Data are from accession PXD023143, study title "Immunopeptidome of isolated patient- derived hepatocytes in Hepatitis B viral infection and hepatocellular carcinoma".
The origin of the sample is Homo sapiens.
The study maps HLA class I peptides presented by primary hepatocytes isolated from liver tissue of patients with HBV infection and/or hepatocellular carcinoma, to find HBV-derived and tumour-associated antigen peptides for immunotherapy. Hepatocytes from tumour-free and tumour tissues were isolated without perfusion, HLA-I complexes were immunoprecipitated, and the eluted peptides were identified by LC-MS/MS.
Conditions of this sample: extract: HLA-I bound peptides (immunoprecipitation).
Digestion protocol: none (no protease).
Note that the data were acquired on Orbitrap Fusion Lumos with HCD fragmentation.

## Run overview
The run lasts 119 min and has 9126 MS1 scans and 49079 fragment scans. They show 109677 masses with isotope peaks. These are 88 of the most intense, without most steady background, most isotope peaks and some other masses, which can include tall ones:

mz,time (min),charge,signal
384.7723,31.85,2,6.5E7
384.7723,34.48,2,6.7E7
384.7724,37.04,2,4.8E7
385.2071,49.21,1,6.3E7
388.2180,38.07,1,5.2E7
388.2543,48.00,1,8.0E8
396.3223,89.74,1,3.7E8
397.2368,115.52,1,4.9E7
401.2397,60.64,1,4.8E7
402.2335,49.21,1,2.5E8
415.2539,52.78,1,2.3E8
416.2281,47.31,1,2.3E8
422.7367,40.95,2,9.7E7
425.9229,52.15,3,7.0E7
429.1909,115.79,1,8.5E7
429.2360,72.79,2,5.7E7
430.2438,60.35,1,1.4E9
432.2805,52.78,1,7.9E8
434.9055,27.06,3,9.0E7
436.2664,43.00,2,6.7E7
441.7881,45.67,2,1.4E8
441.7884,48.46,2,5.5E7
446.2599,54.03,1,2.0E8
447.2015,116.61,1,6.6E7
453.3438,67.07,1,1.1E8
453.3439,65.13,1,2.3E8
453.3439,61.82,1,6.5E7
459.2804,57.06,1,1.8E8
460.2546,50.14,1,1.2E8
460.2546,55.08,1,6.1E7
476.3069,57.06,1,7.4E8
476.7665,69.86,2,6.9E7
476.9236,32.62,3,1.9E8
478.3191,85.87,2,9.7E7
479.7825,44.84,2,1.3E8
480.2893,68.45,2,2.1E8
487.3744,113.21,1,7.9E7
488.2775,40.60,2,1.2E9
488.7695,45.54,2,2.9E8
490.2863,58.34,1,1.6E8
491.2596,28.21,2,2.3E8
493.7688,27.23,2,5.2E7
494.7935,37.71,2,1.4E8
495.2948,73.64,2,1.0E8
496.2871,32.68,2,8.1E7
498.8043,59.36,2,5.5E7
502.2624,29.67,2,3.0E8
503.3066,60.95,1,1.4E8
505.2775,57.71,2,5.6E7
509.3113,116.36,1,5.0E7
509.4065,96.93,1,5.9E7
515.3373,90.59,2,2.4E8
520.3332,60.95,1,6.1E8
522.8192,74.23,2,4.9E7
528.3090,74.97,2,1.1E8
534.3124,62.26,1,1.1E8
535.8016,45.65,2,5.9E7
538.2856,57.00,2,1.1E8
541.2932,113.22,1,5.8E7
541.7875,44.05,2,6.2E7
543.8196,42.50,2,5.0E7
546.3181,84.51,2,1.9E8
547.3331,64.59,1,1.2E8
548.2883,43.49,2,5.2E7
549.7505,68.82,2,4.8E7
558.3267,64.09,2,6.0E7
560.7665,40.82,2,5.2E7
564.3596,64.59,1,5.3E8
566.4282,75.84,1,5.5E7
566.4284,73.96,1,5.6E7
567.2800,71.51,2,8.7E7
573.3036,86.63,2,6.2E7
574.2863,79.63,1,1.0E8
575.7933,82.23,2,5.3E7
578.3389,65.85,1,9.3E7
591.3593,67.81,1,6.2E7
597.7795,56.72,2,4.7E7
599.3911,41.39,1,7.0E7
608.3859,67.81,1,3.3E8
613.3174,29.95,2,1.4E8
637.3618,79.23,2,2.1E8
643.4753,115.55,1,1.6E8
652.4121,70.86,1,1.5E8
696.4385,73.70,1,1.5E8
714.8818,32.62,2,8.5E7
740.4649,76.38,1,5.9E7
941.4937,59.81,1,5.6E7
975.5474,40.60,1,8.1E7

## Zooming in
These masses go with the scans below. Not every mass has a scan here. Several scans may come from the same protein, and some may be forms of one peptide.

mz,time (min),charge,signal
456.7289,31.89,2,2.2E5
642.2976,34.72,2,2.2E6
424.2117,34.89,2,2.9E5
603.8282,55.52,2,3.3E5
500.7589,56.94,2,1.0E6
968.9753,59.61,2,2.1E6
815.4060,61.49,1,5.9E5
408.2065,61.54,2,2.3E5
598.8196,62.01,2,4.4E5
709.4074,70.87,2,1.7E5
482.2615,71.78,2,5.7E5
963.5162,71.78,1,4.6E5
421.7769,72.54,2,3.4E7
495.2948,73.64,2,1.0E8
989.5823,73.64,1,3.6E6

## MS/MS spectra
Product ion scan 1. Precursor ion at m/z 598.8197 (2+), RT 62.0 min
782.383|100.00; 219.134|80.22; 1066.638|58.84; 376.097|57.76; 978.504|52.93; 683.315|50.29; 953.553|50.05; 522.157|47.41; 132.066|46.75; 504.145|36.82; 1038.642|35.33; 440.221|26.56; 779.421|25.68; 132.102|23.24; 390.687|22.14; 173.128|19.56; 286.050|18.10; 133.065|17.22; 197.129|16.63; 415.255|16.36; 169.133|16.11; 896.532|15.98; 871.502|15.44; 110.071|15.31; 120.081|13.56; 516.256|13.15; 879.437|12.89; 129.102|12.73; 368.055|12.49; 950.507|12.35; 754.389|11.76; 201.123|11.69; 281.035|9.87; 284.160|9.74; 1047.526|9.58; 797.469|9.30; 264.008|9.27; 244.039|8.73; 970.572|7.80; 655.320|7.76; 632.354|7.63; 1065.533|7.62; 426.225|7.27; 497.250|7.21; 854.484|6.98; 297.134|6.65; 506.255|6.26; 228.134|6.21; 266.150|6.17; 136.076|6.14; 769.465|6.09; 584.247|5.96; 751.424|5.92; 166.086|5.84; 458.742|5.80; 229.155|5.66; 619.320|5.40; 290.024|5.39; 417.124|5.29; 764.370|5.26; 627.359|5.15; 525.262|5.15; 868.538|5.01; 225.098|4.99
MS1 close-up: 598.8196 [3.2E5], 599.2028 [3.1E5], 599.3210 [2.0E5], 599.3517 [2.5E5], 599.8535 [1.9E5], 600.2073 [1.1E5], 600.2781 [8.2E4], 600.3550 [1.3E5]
Sequences that fit:
- VPYHGEVPVSL [0.99]
From: Spectrin beta chain, non-erythrocytic 2 (SPTBN2, O15020)
Fragment assignments:
782.383|100.00 "b7"; 219.134|80.22 "y2"; 1066.638|58.84 "?"; 376.097|57.76 "?"; 978.504|52.93 "b9"; 683.315|50.29 "b6"; 953.553|50.05 "?"; 522.157|47.41 "?"; 132.066|46.75 "?"; 504.145|36.82 "?"; 1038.642|35.33 "?"; 440.221|26.56 "b8++"; 779.421|25.68 "?"; 132.102|23.24 "y1"; 390.687|22.14 "?"; 173.128|19.56 "?"; 286.050|18.10 "?"; 133.065|17.22 "?"; 197.129|16.63 "b2"; 415.255|16.36 "y4"; 169.133|16.11 "a2"; 896.532|15.98 "?"; 871.502|15.44 "?"; 110.071|15.31 "imm H"; 120.081|13.56 "?"; 516.256|13.15 "?"; 879.437|12.89 "b8"; 129.102|12.73 "?"; 368.055|12.49 "?"; 950.507|12.35 "a9"; 754.389|11.76 "a7"; 201.123|11.69 "y2-H2O"; 281.035|9.87 "?"; 284.160|9.74 "int(PVS)"; 1047.526|9.58 "b10-H2O"; 797.469|9.30 "?"; 264.008|9.27 "?"; 244.039|8.73 "?"; 970.572|7.80 "?"; 655.320|7.76 "a6"; 632.354|7.63 "?"; 1065.533|7.62 "b10"; 426.225|7.27 "?"; 497.250|7.21 "b4"; 854.484|6.98 "?"; 297.134|6.65 "?"; 506.255|6.26 "?"; 228.134|6.21 "?"; 266.150|6.17 "int(PVS-H2O)"; 136.076|6.14 "imm Y"; 769.465|6.09 "?"; 584.247|5.96 "int(PYHGE)"; 751.424|5.92 "?"; 166.086|5.84 "?"; 458.742|5.80 "?"; 229.155|5.66 "?"; 619.320|5.40 "?"; 290.024|5.39 "?"; 417.124|5.29 "?"; 764.370|5.26 "b7-H2O"; 627.359|5.15 "?"; 525.262|5.15 "?"; 868.538|5.01 "?"; 225.098|4.99 "?"

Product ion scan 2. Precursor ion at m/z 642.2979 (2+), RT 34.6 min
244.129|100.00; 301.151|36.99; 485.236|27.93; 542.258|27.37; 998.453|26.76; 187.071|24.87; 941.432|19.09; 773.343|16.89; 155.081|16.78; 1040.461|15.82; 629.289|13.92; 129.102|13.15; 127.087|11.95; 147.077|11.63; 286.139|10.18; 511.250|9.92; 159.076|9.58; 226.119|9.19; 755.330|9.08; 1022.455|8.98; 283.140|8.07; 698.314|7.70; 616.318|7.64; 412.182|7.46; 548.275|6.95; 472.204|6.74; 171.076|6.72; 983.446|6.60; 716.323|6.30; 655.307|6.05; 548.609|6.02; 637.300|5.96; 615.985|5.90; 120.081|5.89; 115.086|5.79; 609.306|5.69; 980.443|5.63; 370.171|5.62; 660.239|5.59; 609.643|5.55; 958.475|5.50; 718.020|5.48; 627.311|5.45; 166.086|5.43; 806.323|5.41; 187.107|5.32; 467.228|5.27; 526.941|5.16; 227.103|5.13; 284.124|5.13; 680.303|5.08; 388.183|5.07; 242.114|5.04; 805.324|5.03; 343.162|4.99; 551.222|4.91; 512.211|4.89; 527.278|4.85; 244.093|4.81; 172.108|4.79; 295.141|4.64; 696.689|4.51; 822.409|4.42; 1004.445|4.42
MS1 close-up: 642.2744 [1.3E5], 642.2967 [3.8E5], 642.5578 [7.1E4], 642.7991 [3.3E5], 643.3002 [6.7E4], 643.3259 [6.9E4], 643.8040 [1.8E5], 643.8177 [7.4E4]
Sequences that fit:
- APGDKGESGPSGPAG [0.99]
From: Collagen alpha-1(I) chain (COL1A1, P02452)
Fragment assignments:
244.129|100.00 "y3"; 301.151|36.99 "y4"; 485.236|27.93 "y6"; 542.258|27.37 "y7"; 998.453|26.76 "?"; 187.071|24.87 "int(GE)"; 941.432|19.09 "?"; 773.343|16.89 "?"; 155.081|16.78 "int(PG)"; 1040.461|15.82 "b12"; 629.289|13.92 "y8"; 129.102|13.15 "?"; 127.087|11.95 "int(PG-CO)"; 147.077|11.63 "y2"; 286.139|10.18 "?"; 511.250|9.92 "?"; 159.076|9.58 "int(GE-CO)"; 226.119|9.19 "b3"; 755.330|9.08 "?"; 1022.455|8.98 "b12-H2O"; 283.140|8.07 "y4-H2O"; 698.314|7.70 "?"; 616.318|7.64 "?"; 412.182|7.46 "?"; 548.275|6.95 "?"; 472.204|6.74 "?"; 171.076|6.72 "?"; 983.446|6.60 "b11"; 716.323|6.30 "?"; 655.307|6.05 "b7"; 548.609|6.02 "?"; 637.300|5.96 "b7-H2O"; 615.985|5.90 "?"; 120.081|5.89 "?"; 115.086|5.79 "?"; 609.306|5.69 "?"; 980.443|5.63 "?"; 370.171|5.62 "y5-H2O"; 660.239|5.59 "?"; 609.643|5.55 "?"; 958.475|5.50 "?"; 718.020|5.48 "?"; 627.311|5.45 "a7"; 166.086|5.43 "?"; 806.323|5.41 "?"; 187.107|5.32 "?"; 467.228|5.27 "y6-H2O"; 526.941|5.16 "?"; 227.103|5.13 "?"; 284.124|5.13 "?"; 680.303|5.08 "?"; 388.183|5.07 "y5"; 242.114|5.04 "int(SGP)"; 805.324|5.03 "?"; 343.162|4.99 "?"; 551.222|4.91 "?"; 512.211|4.89 "?"; 527.278|4.85 "?"; 244.093|4.81 "?"; 172.108|4.79 "?"; 295.141|4.64 "?"; 696.689|4.51 "?"; 822.409|4.42 "?"; 1004.445|4.42 "?"

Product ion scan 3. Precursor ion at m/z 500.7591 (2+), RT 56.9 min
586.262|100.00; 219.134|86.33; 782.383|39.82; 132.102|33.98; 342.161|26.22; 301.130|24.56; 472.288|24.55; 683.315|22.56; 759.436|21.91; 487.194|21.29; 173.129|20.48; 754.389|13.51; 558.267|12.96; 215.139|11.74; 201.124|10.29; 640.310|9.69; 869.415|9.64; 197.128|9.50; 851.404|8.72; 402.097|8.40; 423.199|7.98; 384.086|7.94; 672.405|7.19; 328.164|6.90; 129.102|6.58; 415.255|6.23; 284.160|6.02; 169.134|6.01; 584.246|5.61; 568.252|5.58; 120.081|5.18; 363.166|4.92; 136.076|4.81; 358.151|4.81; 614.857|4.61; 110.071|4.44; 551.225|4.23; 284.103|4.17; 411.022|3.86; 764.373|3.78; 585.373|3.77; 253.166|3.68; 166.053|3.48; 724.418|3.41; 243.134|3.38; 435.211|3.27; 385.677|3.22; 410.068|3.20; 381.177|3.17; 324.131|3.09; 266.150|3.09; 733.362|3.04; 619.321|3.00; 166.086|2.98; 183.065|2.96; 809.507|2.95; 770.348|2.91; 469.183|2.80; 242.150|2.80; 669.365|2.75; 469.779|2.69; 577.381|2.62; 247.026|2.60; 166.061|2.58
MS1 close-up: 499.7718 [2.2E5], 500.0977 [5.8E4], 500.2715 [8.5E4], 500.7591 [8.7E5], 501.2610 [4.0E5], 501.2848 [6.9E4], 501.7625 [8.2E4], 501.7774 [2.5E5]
Relative to scan 1, the neutral mass is about 196.12 Da lighter. The peaks in common include that scan's y1, y2 and y4. Moved by the same mass, divided by the ion's charge: scan 1's b4 to 301.13 (b2 here), b6 to 487.19 (b4 here), b7 to 586.26 (b5 here), b8 to 683.32 (b6 here), b8++ to 342.16 (b6++ here).
Sequences that fit:
- YHGEVPVSL [0.99]
From: Spectrin beta chain, non-erythrocytic 2 (SPTBN2, O15020)
Fragment assignments:
586.262|100.00 "b5"; 219.134|86.33 "y2"; 782.383|39.82 "b7"; 132.102|33.98 "y1"; 342.161|26.22 "b6++"; 301.130|24.56 "b2"; 472.288|24.55 "?"; 683.315|22.56 "b6"; 759.436|21.91 "?"; 487.194|21.29 "b4"; 173.129|20.48 "?"; 754.389|13.51 "a7"; 558.267|12.96 "a5"; 215.139|11.74 "?"; 201.124|10.29 "y2-H2O"; 640.310|9.69 "?"; 869.415|9.64 "b8"; 197.128|9.50 "int(VP)"; 851.404|8.72 "b8-H2O"; 402.097|8.40 "?"; 423.199|7.98 "int(HGEV)"; 384.086|7.94 "?"; 672.405|7.19 "?"; 328.164|6.90 "?"; 129.102|6.58 "?"; 415.255|6.23 "y4"; 284.160|6.02 "int(PVS)"; 169.134|6.01 "int(VP-CO)"; 584.246|5.61 "?"; 568.252|5.58 "b5-H2O"; 120.081|5.18 "?"; 363.166|4.92 "?"; 136.076|4.81 "imm Y"; 358.151|4.81 "b3"; 614.857|4.61 "?"; 110.071|4.44 "imm H"; 551.225|4.23 "?"; 284.103|4.17 "?"; 411.022|3.86 "?"; 764.373|3.78 "b7-H2O"; 585.373|3.77 "?"; 253.166|3.68 "?"; 166.053|3.48 "?"; 724.418|3.41 "?"; 243.134|3.38 "?"; 435.211|3.27 "b8++"; 385.677|3.22 "?"; 410.068|3.20 "?"; 381.177|3.17 "?"; 324.131|3.09 "int(HGE)"; 266.150|3.09 "int(PVS-H2O)"; 733.362|3.04 "?"; 619.321|3.00 "?"; 166.086|2.98 "?"; 183.065|2.96 "?"; 809.507|2.95 "?"; 770.348|2.91 "?"; 469.183|2.80 "b4-H2O"; 242.150|2.80 "?"; 669.365|2.75 "?"; 469.779|2.69 "?"; 577.381|2.62 "?"; 247.026|2.60 "?"; 166.061|2.58 "?"

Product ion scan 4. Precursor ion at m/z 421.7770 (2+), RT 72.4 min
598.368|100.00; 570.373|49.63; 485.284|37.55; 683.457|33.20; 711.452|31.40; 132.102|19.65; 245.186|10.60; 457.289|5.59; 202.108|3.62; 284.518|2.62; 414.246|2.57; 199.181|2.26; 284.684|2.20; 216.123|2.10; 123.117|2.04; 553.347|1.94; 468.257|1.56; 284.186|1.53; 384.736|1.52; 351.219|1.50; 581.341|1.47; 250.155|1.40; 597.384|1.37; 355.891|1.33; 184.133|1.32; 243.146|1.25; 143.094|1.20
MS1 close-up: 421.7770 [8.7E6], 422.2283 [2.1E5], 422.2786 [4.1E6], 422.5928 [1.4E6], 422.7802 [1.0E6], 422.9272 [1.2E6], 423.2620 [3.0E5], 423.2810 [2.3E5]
Sequences that fit:
- RSLGALLL [0.55]
- REKAILL [0.35]
- VRASAIII [0.05]
From: Protein AMBP (AMBP, P02760), if the peptide is right
Fragment assignments (first sequence):
598.368|100.00 "b6"; 570.373|49.63 "a6"; 485.284|37.55 "b5"; 683.457|33.20 "a7"; 711.452|31.40 "b7"; 132.102|19.65 "y1"; 245.186|10.60 "y2"; 457.289|5.59 "a5"; 202.108|3.62 "?"; 284.518|2.62 "?"; 414.246|2.57 "b4"; 199.181|2.26 "?"; 284.684|2.20 "?"; 216.123|2.10 "?"; 123.117|2.04 "?"; 553.347|1.94 "?"; 468.257|1.56 "b5-NH3"; 284.186|1.53 "?"; 384.736|1.52 "?"; 351.219|1.50 "?"; 581.341|1.47 "b6-NH3"; 250.155|1.40 "?"; 597.384|1.37 "?"; 355.891|1.33 "?"; 184.133|1.32 "?"; 243.146|1.25 "b5++"; 143.094|1.20 "?"

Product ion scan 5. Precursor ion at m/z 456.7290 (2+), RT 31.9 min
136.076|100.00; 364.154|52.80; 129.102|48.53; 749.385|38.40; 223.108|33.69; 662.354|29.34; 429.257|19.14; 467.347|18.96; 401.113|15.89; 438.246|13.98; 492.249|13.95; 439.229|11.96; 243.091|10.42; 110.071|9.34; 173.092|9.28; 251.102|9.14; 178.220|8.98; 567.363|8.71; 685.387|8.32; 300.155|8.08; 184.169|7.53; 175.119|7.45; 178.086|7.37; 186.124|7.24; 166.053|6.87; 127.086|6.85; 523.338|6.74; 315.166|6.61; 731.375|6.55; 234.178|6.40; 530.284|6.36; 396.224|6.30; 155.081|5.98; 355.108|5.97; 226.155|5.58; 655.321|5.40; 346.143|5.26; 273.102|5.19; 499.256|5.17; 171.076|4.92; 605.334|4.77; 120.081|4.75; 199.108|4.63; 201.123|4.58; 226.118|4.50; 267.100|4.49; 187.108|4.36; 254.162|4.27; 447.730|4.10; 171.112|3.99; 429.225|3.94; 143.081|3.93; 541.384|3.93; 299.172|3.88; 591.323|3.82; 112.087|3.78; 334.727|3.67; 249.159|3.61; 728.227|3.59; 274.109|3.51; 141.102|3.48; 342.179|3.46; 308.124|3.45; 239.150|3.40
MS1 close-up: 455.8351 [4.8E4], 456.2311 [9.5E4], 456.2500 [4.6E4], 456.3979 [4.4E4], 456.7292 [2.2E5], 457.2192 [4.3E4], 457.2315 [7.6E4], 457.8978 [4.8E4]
Sequences that fit:
- YSGLKPTM[Oxidation] [0.99]
From: Mitochondrial ornithine transporter 1 (SLC25A15, Q9Y619)
Fragment assignments:
136.076|100.00 "imm Y"; 364.154|52.80 "y3"; 129.102|48.53 "?"; 749.385|38.40 "y7"; 223.108|33.69 "a2"; 662.354|29.34 "y6"; 429.257|19.14 "?"; 467.347|18.96 "?"; 401.113|15.89 "?"; 438.246|13.98 "?"; 492.249|13.95 "y4"; 439.229|11.96 "?"; 243.091|10.42 "?"; 110.071|9.34 "?"; 173.092|9.28 "?"; 251.102|9.14 "b2"; 178.220|8.98 "?"; 567.363|8.71 "?"; 685.387|8.32 "y7-CH4SO"; 300.155|8.08 "y3-CH4SO"; 184.169|7.53 "?"; 175.119|7.45 "?"; 178.086|7.37 "?"; 186.124|7.24 "?"; 166.053|6.87 "y1"; 127.086|6.85 "?"; 523.338|6.74 "?"; 315.166|6.61 "b6-NH3++"; 731.375|6.55 "y7-H2O"; 234.178|6.40 "?"; 530.284|6.36 "?"; 396.224|6.30 "?"; 155.081|5.98 "?"; 355.108|5.97 "?"; 226.155|5.58 "int(KP)"; 655.321|5.40 "?"; 346.143|5.26 "y3-H2O"; 273.102|5.19 "?"; 499.256|5.17 "?"; 171.076|4.92 "?"; 605.334|4.77 "y5"; 120.081|4.75 "?"; 199.108|4.63 "int(PT)"; 201.123|4.58 "?"; 226.118|4.50 "?"; 267.100|4.49 "y2"; 187.108|4.36 "?"; 254.162|4.27 "?"; 447.730|4.10 "?"; 171.112|3.99 "int(GL)"; 429.225|3.94 "?"; 143.081|3.93 "?"; 541.384|3.93 "?"; 299.172|3.88 "?"; 591.323|3.82 "?"; 112.087|3.78 "?"; 334.727|3.67 "?"; 249.159|3.61 "?"; 728.227|3.59 "?"; 274.109|3.51 "?"; 141.102|3.48 "?"; 342.179|3.46 "?"; 308.124|3.45 "b3"; 239.150|3.40 "?"

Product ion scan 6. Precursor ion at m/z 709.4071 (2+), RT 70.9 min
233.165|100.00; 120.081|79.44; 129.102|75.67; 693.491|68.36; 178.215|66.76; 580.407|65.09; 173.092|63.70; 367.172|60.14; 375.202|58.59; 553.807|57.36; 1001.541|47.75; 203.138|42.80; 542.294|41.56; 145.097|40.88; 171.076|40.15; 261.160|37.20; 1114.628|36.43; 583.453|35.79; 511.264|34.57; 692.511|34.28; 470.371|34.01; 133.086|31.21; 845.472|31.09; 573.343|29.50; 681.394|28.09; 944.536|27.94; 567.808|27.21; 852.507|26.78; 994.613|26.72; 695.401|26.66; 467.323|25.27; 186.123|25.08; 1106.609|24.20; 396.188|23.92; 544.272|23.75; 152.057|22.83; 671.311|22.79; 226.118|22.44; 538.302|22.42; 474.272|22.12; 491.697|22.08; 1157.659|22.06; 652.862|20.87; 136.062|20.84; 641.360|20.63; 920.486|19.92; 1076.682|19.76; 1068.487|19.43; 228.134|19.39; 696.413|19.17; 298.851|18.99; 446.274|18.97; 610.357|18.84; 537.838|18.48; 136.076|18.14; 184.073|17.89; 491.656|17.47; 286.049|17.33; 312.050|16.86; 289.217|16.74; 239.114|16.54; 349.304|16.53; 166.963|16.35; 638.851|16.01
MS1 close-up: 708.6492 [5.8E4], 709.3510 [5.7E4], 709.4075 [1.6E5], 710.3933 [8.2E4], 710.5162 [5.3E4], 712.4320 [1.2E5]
Sequences that fit:
- FINVVKNEGITAL [0.99]
From: Mitochondrial ornithine transporter 1 (SLC25A15, Q9Y619)
Fragment assignments:
233.165|100.00 "a2"; 120.081|79.44 "imm F"; 129.102|75.67 "?"; 693.491|68.36 "?"; 178.215|66.76 "?"; 580.407|65.09 "?"; 173.092|63.70 "?"; 367.172|60.14 "?"; 375.202|58.59 "b3"; 553.807|57.36 "?"; 1001.541|47.75 "b9"; 203.138|42.80 "y2"; 542.294|41.56 "?"; 145.097|40.88 "?"; 171.076|40.15 "?"; 261.160|37.20 "b2"; 1114.628|36.43 "b10"; 583.453|35.79 "?"; 511.264|34.57 "?"; 692.511|34.28 "?"; 470.371|34.01 "?"; 133.086|31.21 "?"; 845.472|31.09 "y8"; 573.343|29.50 "b5"; 681.394|28.09 "?"; 944.536|27.94 "?"; 567.808|27.21 "?"; 852.507|26.78 "?"; 994.613|26.72 "?"; 695.401|26.66 "?"; 467.323|25.27 "?"; 186.123|25.08 "?"; 1106.609|24.20 "?"; 396.188|23.92 "?"; 544.272|23.75 "?"; 152.057|22.83 "?"; 671.311|22.79 "?"; 226.118|22.44 "?"; 538.302|22.42 "?"; 474.272|22.12 "b4"; 491.697|22.08 "?"; 1157.659|22.06 "y11"; 652.862|20.87 "?"; 136.062|20.84 "?"; 641.360|20.63 "?"; 920.486|19.92 "?"; 1076.682|19.76 "?"; 1068.487|19.43 "?"; 228.134|19.39 "?"; 696.413|19.17 "?"; 298.851|18.99 "?"; 446.274|18.97 "a4"; 610.357|18.84 "?"; 537.838|18.48 "?"; 136.076|18.14 "?"; 184.073|17.89 "?"; 491.656|17.47 "?"; 286.049|17.33 "?"; 312.050|16.86 "?"; 289.217|16.74 "?"; 239.114|16.54 "?"; 349.304|16.53 "?"; 166.963|16.35 "?"; 638.851|16.01 "?"

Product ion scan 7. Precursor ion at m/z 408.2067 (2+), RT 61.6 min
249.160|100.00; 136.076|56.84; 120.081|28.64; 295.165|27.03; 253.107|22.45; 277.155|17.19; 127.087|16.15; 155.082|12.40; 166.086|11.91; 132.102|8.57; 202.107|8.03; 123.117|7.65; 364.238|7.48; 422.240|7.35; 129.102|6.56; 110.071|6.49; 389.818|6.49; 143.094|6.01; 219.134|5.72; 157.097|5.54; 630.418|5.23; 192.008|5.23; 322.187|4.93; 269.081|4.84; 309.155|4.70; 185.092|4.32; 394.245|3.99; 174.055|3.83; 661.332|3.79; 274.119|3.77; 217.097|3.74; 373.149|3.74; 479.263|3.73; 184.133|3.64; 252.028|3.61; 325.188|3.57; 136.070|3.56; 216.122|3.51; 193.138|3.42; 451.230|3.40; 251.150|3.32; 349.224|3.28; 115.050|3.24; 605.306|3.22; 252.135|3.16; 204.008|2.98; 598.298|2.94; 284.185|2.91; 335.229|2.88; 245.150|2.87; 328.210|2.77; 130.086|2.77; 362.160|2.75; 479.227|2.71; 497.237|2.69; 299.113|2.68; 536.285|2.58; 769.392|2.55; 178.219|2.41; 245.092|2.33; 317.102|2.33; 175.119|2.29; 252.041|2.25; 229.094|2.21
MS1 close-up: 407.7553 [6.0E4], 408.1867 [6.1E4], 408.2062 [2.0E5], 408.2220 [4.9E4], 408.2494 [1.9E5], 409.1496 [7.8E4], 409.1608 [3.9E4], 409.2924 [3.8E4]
Sequences that fit:
- GPPGLGGNF [0.99]
From: Collagen alpha-1(I) chain (COL1A1, P02452) (or a close relative)
Fragment assignments:
249.160|100.00 "?"; 136.076|56.84 "?"; 120.081|28.64 "imm F"; 295.165|27.03 "?"; 253.107|22.45 "?"; 277.155|17.19 "?"; 127.087|16.15 "a2"; 155.082|12.40 "b2"; 166.086|11.91 "y1"; 132.102|8.57 "?"; 202.107|8.03 "?"; 123.117|7.65 "?"; 364.238|7.48 "?"; 422.240|7.35 "b5"; 129.102|6.56 "?"; 110.071|6.49 "?"; 389.818|6.49 "?"; 143.094|6.01 "?"; 219.134|5.72 "?"; 157.097|5.54 "?"; 630.418|5.23 "?"; 192.008|5.23 "?"; 322.187|4.93 "?"; 269.081|4.84 "?"; 309.155|4.70 "b4"; 185.092|4.32 "?"; 394.245|3.99 "a5"; 174.055|3.83 "?"; 661.332|3.79 "y7"; 274.119|3.77 "?"; 217.097|3.74 "?"; 373.149|3.74 "?"; 479.263|3.73 "b6"; 184.133|3.64 "?"; 252.028|3.61 "?"; 325.188|3.57 "?"; 136.070|3.56 "?"; 216.122|3.51 "?"; 193.138|3.42 "?"; 451.230|3.40 "?"; 251.150|3.32 "?"; 349.224|3.28 "?"; 115.050|3.24 "?"; 605.306|3.22 "?"; 252.135|3.16 "b3"; 204.008|2.98 "?"; 598.298|2.94 "?"; 284.185|2.91 "?"; 335.229|2.88 "?"; 245.150|2.87 "?"; 328.210|2.77 "?"; 130.086|2.77 "?"; 362.160|2.75 "?"; 479.227|2.71 "?"; 497.237|2.69 "?"; 299.113|2.68 "?"; 536.285|2.58 "b7"; 769.392|2.55 "?"; 178.219|2.41 "?"; 245.092|2.33 "?"; 317.102|2.33 "?"; 175.119|2.29 "?"; 252.041|2.25 "?"; 229.094|2.21 "?"

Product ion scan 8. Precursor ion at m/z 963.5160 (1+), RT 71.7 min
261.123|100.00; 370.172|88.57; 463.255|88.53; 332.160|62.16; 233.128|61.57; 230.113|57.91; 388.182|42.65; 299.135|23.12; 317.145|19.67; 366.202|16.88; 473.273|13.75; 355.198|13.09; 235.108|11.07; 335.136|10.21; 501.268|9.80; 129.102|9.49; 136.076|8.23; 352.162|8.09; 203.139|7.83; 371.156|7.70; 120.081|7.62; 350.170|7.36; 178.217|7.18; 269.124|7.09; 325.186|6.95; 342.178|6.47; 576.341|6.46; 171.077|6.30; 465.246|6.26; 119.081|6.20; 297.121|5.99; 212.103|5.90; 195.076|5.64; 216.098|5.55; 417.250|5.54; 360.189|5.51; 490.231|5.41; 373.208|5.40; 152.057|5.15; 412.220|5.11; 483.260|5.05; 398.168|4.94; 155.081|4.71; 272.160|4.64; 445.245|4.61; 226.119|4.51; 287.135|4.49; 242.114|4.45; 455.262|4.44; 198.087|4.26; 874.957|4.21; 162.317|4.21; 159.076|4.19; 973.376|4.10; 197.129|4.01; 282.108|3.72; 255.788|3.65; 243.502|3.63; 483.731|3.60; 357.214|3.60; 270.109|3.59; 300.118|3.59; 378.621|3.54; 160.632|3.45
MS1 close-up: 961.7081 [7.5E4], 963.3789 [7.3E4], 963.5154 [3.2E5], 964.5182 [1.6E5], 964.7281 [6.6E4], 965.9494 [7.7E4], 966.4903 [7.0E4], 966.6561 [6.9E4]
Sequences that fit:
- TQSAIPYAL [0.99]
From: Fibrinogen gamma chain (FGG, P02679)
Fragment assignments:
261.123|100.00 "int(PY)"; 370.172|88.57 "b4-H2O"; 463.255|88.53 "y4"; 332.160|62.16 "int(PYA)"; 233.128|61.57 "int(PY-CO)"; 230.113|57.91 "b2"; 388.182|42.65 "b4"; 299.135|23.12 "?"; 317.145|19.67 "b3"; 366.202|16.88 "y3"; 473.273|13.75 "a5"; 355.198|13.09 "?"; 235.108|11.07 "int(YA)"; 335.136|10.21 "?"; 501.268|9.80 "b5"; 129.102|9.49 "?"; 136.076|8.23 "imm Y"; 352.162|8.09 "?"; 203.139|7.83 "y2"; 371.156|7.70 "b4-NH3"; 120.081|7.62 "?"; 350.170|7.36 "?"; 178.217|7.18 "?"; 269.124|7.09 "int(QSA-H2O)"; 325.186|6.95 "?"; 342.178|6.47 "?"; 576.341|6.46 "y5"; 171.077|6.30 "?"; 465.246|6.26 "?"; 119.081|6.20 "?"; 297.121|5.99 "?"; 212.103|5.90 "?"; 195.076|5.64 "?"; 216.098|5.55 "int(QS)"; 417.250|5.54 "?"; 360.189|5.51 "a4"; 490.231|5.41 "?"; 373.208|5.40 "?"; 152.057|5.15 "?"; 412.220|5.11 "?"; 483.260|5.05 "b5-H2O"; 398.168|4.94 "?"; 155.081|4.71 "?"; 272.160|4.64 "int(SAI)"; 445.245|4.61 "y4-H2O"; 226.119|4.51 "?"; 287.135|4.49 "int(QSA)"; 242.114|4.45 "?"; 455.262|4.44 "?"; 198.087|4.26 "int(QS-H2O)"; 874.957|4.21 "?"; 162.317|4.21 "?"; 159.076|4.19 "int(SA)"; 973.376|4.10 "?"; 197.129|4.01 "?"; 282.108|3.72 "?"; 255.788|3.65 "?"; 243.502|3.63 "?"; 483.731|3.60 "?"; 357.214|3.60 "?"; 270.109|3.59 "?"; 300.118|3.59 "?"; 378.621|3.54 "?"; 160.632|3.45 "?"

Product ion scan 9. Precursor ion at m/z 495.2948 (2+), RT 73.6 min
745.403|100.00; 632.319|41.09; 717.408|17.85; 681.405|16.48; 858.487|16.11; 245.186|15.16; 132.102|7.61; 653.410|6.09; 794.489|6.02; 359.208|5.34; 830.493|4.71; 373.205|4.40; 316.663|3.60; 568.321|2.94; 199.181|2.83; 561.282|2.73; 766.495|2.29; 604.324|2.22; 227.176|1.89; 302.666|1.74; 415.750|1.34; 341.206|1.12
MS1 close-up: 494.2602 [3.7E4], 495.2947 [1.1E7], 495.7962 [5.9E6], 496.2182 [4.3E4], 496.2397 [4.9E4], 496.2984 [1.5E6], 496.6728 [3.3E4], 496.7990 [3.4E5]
Sequences that fit:
- M[Oxidation]RSLGALLL [0.99]
From: Protein AMBP (AMBP, P02760)
Fragment assignments:
745.403|100.00 "b7"; 632.319|41.09 "b6"; 717.408|17.85 "a7"; 681.405|16.48 "b7-CH4SO"; 858.487|16.11 "b8"; 245.186|15.16 "y2"; 132.102|7.61 "y1"; 653.410|6.09 "?"; 794.489|6.02 "b8-CH4SO"; 359.208|5.34 "?"; 830.493|4.71 "a8"; 373.205|4.40 "b7++"; 316.663|3.60 "b6++"; 568.321|2.94 "b6-CH4SO"; 199.181|2.83 "?"; 561.282|2.73 "b5"; 766.495|2.29 "?"; 604.324|2.22 "a6"; 227.176|1.89 "y2-H2O"; 302.666|1.74 "?"; 415.750|1.34 "?"; 341.206|1.12 "?"

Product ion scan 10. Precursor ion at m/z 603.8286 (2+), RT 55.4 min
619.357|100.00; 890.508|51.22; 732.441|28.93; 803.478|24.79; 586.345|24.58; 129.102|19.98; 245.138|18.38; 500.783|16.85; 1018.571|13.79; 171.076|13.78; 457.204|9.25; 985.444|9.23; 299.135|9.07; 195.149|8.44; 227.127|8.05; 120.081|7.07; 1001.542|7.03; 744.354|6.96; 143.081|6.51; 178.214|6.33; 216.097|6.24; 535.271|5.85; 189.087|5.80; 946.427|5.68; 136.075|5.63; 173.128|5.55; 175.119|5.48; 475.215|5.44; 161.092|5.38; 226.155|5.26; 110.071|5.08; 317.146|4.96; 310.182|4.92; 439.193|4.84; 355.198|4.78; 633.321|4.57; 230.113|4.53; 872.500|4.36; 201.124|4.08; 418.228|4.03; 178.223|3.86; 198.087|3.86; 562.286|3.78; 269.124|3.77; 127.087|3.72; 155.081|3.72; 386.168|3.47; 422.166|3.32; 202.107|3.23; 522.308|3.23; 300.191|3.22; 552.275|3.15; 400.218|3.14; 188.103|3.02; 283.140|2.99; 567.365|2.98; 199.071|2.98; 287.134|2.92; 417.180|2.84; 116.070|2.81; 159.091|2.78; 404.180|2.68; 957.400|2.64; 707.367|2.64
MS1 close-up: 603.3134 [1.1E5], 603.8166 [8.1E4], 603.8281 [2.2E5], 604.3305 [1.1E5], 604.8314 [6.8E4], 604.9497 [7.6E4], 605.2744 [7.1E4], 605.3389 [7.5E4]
Sequences that fit:
- STQSAIPYALR [0.99]
From: Fibrinogen gamma chain (FGG, P02679)
Fragment assignments:
619.357|100.00 "y5"; 890.508|51.22 "y8"; 732.441|28.93 "y6"; 803.478|24.79 "y7"; 586.345|24.58 "?"; 129.102|19.98 "?"; 245.138|18.38 "?"; 500.783|16.85 "y9-H2O++"; 1018.571|13.79 "y9"; 171.076|13.78 "b2-H2O"; 457.204|9.25 "b5-H2O"; 985.444|9.23 "?"; 299.135|9.07 "b3-H2O"; 195.149|8.44 "?"; 227.127|8.05 "?"; 120.081|7.07 "?"; 1001.542|7.03 "y9-NH3"; 744.354|6.96 "?"; 143.081|6.51 "?"; 178.214|6.33 "?"; 216.097|6.24 "int(QS)"; 535.271|5.85 "?"; 189.087|5.80 "b2"; 946.427|5.68 "?"; 136.075|5.63 "imm Y"; 173.128|5.55 "?"; 175.119|5.48 "y1"; 475.215|5.44 "b5"; 161.092|5.38 "a2"; 226.155|5.26 "?"; 110.071|5.08 "?"; 317.146|4.96 "b3"; 310.182|4.92 "y5++"; 439.193|4.84 "?"; 355.198|4.78 "?"; 633.321|4.57 "?"; 230.113|4.53 "int(TQ)"; 872.500|4.36 "y8-H2O"; 201.124|4.08 "?"; 418.228|4.03 "?"; 178.223|3.86 "?"; 198.087|3.86 "int(QS-H2O)"; 562.286|3.78 "?"; 269.124|3.77 "int(QSA-H2O)"; 127.087|3.72 "?"; 155.081|3.72 "?"; 386.168|3.47 "b4-H2O"; 422.166|3.32 "?"; 202.107|3.23 "?"; 522.308|3.23 "y4"; 300.191|3.22 "?"; 552.275|3.15 "?"; 400.218|3.14 "int(QSAI)"; 188.103|3.02 "int(QS-CO)"; 283.140|2.99 "?"; 567.365|2.98 "?"; 199.071|2.98 "?"; 287.134|2.92 "int(QSA)"; 417.180|2.84 "?"; 116.070|2.81 "?"; 159.091|2.78 "?"; 404.180|2.68 "b4"; 957.400|2.64 "?"; 707.367|2.64 "?"

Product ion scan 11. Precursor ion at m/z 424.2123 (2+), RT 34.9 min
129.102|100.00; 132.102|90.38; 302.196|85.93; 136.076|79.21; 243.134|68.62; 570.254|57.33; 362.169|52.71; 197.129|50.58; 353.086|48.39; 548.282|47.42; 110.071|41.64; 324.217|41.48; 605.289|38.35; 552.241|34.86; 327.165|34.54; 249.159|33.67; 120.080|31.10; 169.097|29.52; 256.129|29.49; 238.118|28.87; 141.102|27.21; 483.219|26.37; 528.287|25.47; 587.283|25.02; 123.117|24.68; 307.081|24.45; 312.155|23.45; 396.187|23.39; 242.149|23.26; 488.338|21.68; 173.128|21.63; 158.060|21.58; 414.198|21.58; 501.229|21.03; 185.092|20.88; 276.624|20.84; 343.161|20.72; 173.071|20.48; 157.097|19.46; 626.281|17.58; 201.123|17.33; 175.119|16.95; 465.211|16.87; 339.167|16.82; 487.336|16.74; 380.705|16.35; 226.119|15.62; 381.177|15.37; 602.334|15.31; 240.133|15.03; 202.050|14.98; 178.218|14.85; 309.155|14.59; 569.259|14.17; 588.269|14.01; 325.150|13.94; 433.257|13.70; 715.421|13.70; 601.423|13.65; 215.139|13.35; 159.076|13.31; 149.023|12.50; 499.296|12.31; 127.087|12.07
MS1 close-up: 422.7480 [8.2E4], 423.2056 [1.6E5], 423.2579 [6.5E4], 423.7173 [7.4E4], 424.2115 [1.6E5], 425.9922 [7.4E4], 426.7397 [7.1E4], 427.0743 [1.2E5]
Sequences that fit:
- APSASSSQL [0.98]
From: Inactive tyrosine-protein kinase PRAG1 (PRAG1, Q86YV5)
Fragment assignments:
129.102|100.00 "?"; 132.102|90.38 "y1"; 302.196|85.93 "?"; 136.076|79.21 "?"; 243.134|68.62 "y2-NH3"; 570.254|57.33 "b7-H2O"; 362.169|52.71 "?"; 197.129|50.58 "?"; 353.086|48.39 "?"; 548.282|47.42 "?"; 110.071|41.64 "?"; 324.217|41.48 "?"; 605.289|38.35 "?"; 552.241|34.86 "?"; 327.165|34.54 "b4"; 249.159|33.67 "?"; 120.080|31.10 "?"; 169.097|29.52 "b2"; 256.129|29.49 "b3"; 238.118|28.87 "b3-H2O"; 141.102|27.21 "a2"; 483.219|26.37 "b6-H2O"; 528.287|25.47 "?"; 587.283|25.02 "?"; 123.117|24.68 "?"; 307.081|24.45 "?"; 312.155|23.45 "?"; 396.187|23.39 "b5-H2O"; 242.149|23.26 "y2-H2O"; 488.338|21.68 "?"; 173.128|21.63 "?"; 158.060|21.58 "?"; 414.198|21.58 "b5"; 501.229|21.03 "b6"; 185.092|20.88 "?"; 276.624|20.84 "?"; 343.161|20.72 "int(PSAS)"; 173.071|20.48 "?"; 157.097|19.46 "?"; 626.281|17.58 "?"; 201.123|17.33 "?"; 175.119|16.95 "?"; 465.211|16.87 "?"; 339.167|16.82 "?"; 487.336|16.74 "?"; 380.705|16.35 "?"; 226.119|15.62 "?"; 381.177|15.37 "?"; 602.334|15.31 "?"; 240.133|15.03 "?"; 202.050|14.98 "?"; 178.218|14.85 "?"; 309.155|14.59 "b4-H2O"; 569.259|14.17 "?"; 588.269|14.01 "?"; 325.150|13.94 "?"; 433.257|13.70 "?"; 715.421|13.70 "?"; 601.423|13.65 "?"; 215.139|13.35 "?"; 159.076|13.31 "?"; 149.023|12.50 "?"; 499.296|12.31 "?"; 127.087|12.07 "?"

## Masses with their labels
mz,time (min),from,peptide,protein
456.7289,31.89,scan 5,YSGLKPTM[Oxidation],SLC25A15
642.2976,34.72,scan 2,APGDKGESGPSGPAG,COL1A1
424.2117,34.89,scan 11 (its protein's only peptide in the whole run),APSASSSQL,PRAG1 (rests on one peptide)
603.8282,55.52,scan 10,STQSAIPYALR,FGG
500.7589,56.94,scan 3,YHGEVPVSL,SPTBN2
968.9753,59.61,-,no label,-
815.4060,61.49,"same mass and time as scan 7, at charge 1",GPPGLGGNF,COL1A1 (or a close relative)
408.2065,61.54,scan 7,GPPGLGGNF,COL1A1 (or a close relative)
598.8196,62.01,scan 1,VPYHGEVPVSL,SPTBN2
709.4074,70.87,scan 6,FINVVKNEGITAL,SLC25A15
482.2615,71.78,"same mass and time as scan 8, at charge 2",TQSAIPYAL,FGG
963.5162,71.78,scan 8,TQSAIPYAL,FGG
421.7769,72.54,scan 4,RSLGALLL (uncertain),"AMBP, if the peptide is right"
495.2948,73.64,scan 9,M[Oxidation]RSLGALLL,AMBP
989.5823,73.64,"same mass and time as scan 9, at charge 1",M[Oxidation]RSLGALLL,AMBP

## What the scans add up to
- Scans 1 and 3: 2 peptides of Spectrin beta chain, non-erythrocytic 2 (SPTBN2, O15020). These scans cover residues 2268-2278 of its 2390 residues.
- Scans 2 and 7: 2 peptides of Collagen alpha-1(I) chain (COL1A1, P02452). These scans cover residues 151-159 and 777-791 of its 1464 residues. 1 of the peptides could also come from a close relative.
- Scans 5 and 6: 2 peptides of Mitochondrial ornithine transporter 1 (SLC25A15, Q9Y619). These scans cover residues 253-273 of its 301 residues.
- Scans 8 and 10: 2 peptides of Fibrinogen gamma chain (FGG, P02679). These scans cover residues 263-273 of its 453 residues.